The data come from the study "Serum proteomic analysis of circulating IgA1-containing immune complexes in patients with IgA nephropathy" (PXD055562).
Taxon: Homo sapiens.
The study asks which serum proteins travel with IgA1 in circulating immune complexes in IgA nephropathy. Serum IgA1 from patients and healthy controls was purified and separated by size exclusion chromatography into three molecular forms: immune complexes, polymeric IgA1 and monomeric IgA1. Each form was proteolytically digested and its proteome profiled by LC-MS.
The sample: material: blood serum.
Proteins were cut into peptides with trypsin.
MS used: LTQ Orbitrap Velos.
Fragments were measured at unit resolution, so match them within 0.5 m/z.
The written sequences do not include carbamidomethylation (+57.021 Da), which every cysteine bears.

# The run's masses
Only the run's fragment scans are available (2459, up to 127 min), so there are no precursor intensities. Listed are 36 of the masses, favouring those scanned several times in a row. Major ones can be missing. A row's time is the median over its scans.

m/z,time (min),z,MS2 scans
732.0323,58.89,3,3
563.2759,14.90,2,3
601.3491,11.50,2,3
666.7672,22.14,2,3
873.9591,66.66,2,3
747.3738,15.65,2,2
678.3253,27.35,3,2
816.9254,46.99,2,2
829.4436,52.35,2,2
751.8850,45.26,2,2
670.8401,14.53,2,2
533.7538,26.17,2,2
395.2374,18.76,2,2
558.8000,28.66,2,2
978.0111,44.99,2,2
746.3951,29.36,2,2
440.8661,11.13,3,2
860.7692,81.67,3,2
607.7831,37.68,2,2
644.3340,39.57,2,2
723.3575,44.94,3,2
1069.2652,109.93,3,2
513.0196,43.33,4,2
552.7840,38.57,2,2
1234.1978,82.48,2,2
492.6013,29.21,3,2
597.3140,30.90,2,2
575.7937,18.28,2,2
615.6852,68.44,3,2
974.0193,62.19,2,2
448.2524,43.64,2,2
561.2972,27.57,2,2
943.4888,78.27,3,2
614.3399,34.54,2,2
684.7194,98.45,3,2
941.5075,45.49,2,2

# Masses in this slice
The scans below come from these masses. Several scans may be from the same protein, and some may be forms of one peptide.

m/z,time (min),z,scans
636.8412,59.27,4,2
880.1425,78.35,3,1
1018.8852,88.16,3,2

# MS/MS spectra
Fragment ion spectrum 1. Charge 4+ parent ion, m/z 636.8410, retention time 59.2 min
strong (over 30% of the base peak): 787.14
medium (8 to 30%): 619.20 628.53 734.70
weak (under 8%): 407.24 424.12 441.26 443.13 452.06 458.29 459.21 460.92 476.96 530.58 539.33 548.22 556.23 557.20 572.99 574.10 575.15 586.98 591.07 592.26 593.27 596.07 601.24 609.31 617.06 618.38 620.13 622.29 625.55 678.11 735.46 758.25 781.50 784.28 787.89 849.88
Peptide matches: unassigned

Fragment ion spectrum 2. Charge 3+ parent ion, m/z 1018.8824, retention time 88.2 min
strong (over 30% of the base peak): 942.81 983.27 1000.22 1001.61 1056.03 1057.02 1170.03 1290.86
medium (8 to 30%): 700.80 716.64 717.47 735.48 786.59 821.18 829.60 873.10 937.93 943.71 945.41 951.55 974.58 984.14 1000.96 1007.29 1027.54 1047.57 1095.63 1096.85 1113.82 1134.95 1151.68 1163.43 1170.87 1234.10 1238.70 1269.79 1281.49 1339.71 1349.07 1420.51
Peptide matches: none found

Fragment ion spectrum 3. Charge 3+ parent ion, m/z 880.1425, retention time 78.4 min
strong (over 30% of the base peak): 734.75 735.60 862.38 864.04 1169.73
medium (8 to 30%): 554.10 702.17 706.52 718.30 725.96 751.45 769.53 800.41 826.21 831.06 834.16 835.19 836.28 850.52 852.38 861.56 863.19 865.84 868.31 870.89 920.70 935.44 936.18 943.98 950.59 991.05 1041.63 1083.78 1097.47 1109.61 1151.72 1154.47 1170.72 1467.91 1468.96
Peptide matches: not identified

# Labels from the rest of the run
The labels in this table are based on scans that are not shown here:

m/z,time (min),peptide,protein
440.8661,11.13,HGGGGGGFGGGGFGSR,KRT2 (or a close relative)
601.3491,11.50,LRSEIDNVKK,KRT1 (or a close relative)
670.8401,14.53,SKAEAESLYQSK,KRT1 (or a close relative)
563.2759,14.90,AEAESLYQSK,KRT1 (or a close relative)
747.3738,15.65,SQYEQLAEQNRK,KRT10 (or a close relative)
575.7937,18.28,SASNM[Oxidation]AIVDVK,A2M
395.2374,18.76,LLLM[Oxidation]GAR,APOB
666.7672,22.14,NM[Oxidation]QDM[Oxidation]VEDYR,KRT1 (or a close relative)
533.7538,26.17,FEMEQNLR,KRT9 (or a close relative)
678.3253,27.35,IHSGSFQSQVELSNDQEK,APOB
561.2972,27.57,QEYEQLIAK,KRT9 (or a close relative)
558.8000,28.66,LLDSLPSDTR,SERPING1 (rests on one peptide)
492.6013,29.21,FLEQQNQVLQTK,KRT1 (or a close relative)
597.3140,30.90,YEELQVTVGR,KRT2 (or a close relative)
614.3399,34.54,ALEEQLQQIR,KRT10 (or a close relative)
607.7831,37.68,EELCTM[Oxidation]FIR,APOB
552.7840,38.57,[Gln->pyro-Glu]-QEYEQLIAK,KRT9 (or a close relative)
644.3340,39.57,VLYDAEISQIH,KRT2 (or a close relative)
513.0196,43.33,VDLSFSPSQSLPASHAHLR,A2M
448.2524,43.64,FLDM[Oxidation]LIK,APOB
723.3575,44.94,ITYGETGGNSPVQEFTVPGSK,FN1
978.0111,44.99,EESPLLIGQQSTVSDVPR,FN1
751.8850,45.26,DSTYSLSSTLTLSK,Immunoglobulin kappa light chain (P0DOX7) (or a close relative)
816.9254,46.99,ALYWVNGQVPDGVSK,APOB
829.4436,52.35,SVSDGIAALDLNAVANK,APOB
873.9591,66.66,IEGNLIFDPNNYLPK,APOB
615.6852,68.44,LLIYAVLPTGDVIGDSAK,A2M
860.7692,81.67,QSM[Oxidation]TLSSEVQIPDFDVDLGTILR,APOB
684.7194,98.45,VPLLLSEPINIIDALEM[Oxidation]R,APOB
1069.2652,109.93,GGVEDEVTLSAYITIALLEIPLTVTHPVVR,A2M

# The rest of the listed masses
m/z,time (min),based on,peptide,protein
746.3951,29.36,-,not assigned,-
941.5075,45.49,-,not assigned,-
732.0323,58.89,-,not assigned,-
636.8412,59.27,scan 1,not assigned,-
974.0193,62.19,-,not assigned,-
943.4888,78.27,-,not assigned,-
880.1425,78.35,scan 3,not assigned,-
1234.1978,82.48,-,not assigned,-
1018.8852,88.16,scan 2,not assigned,-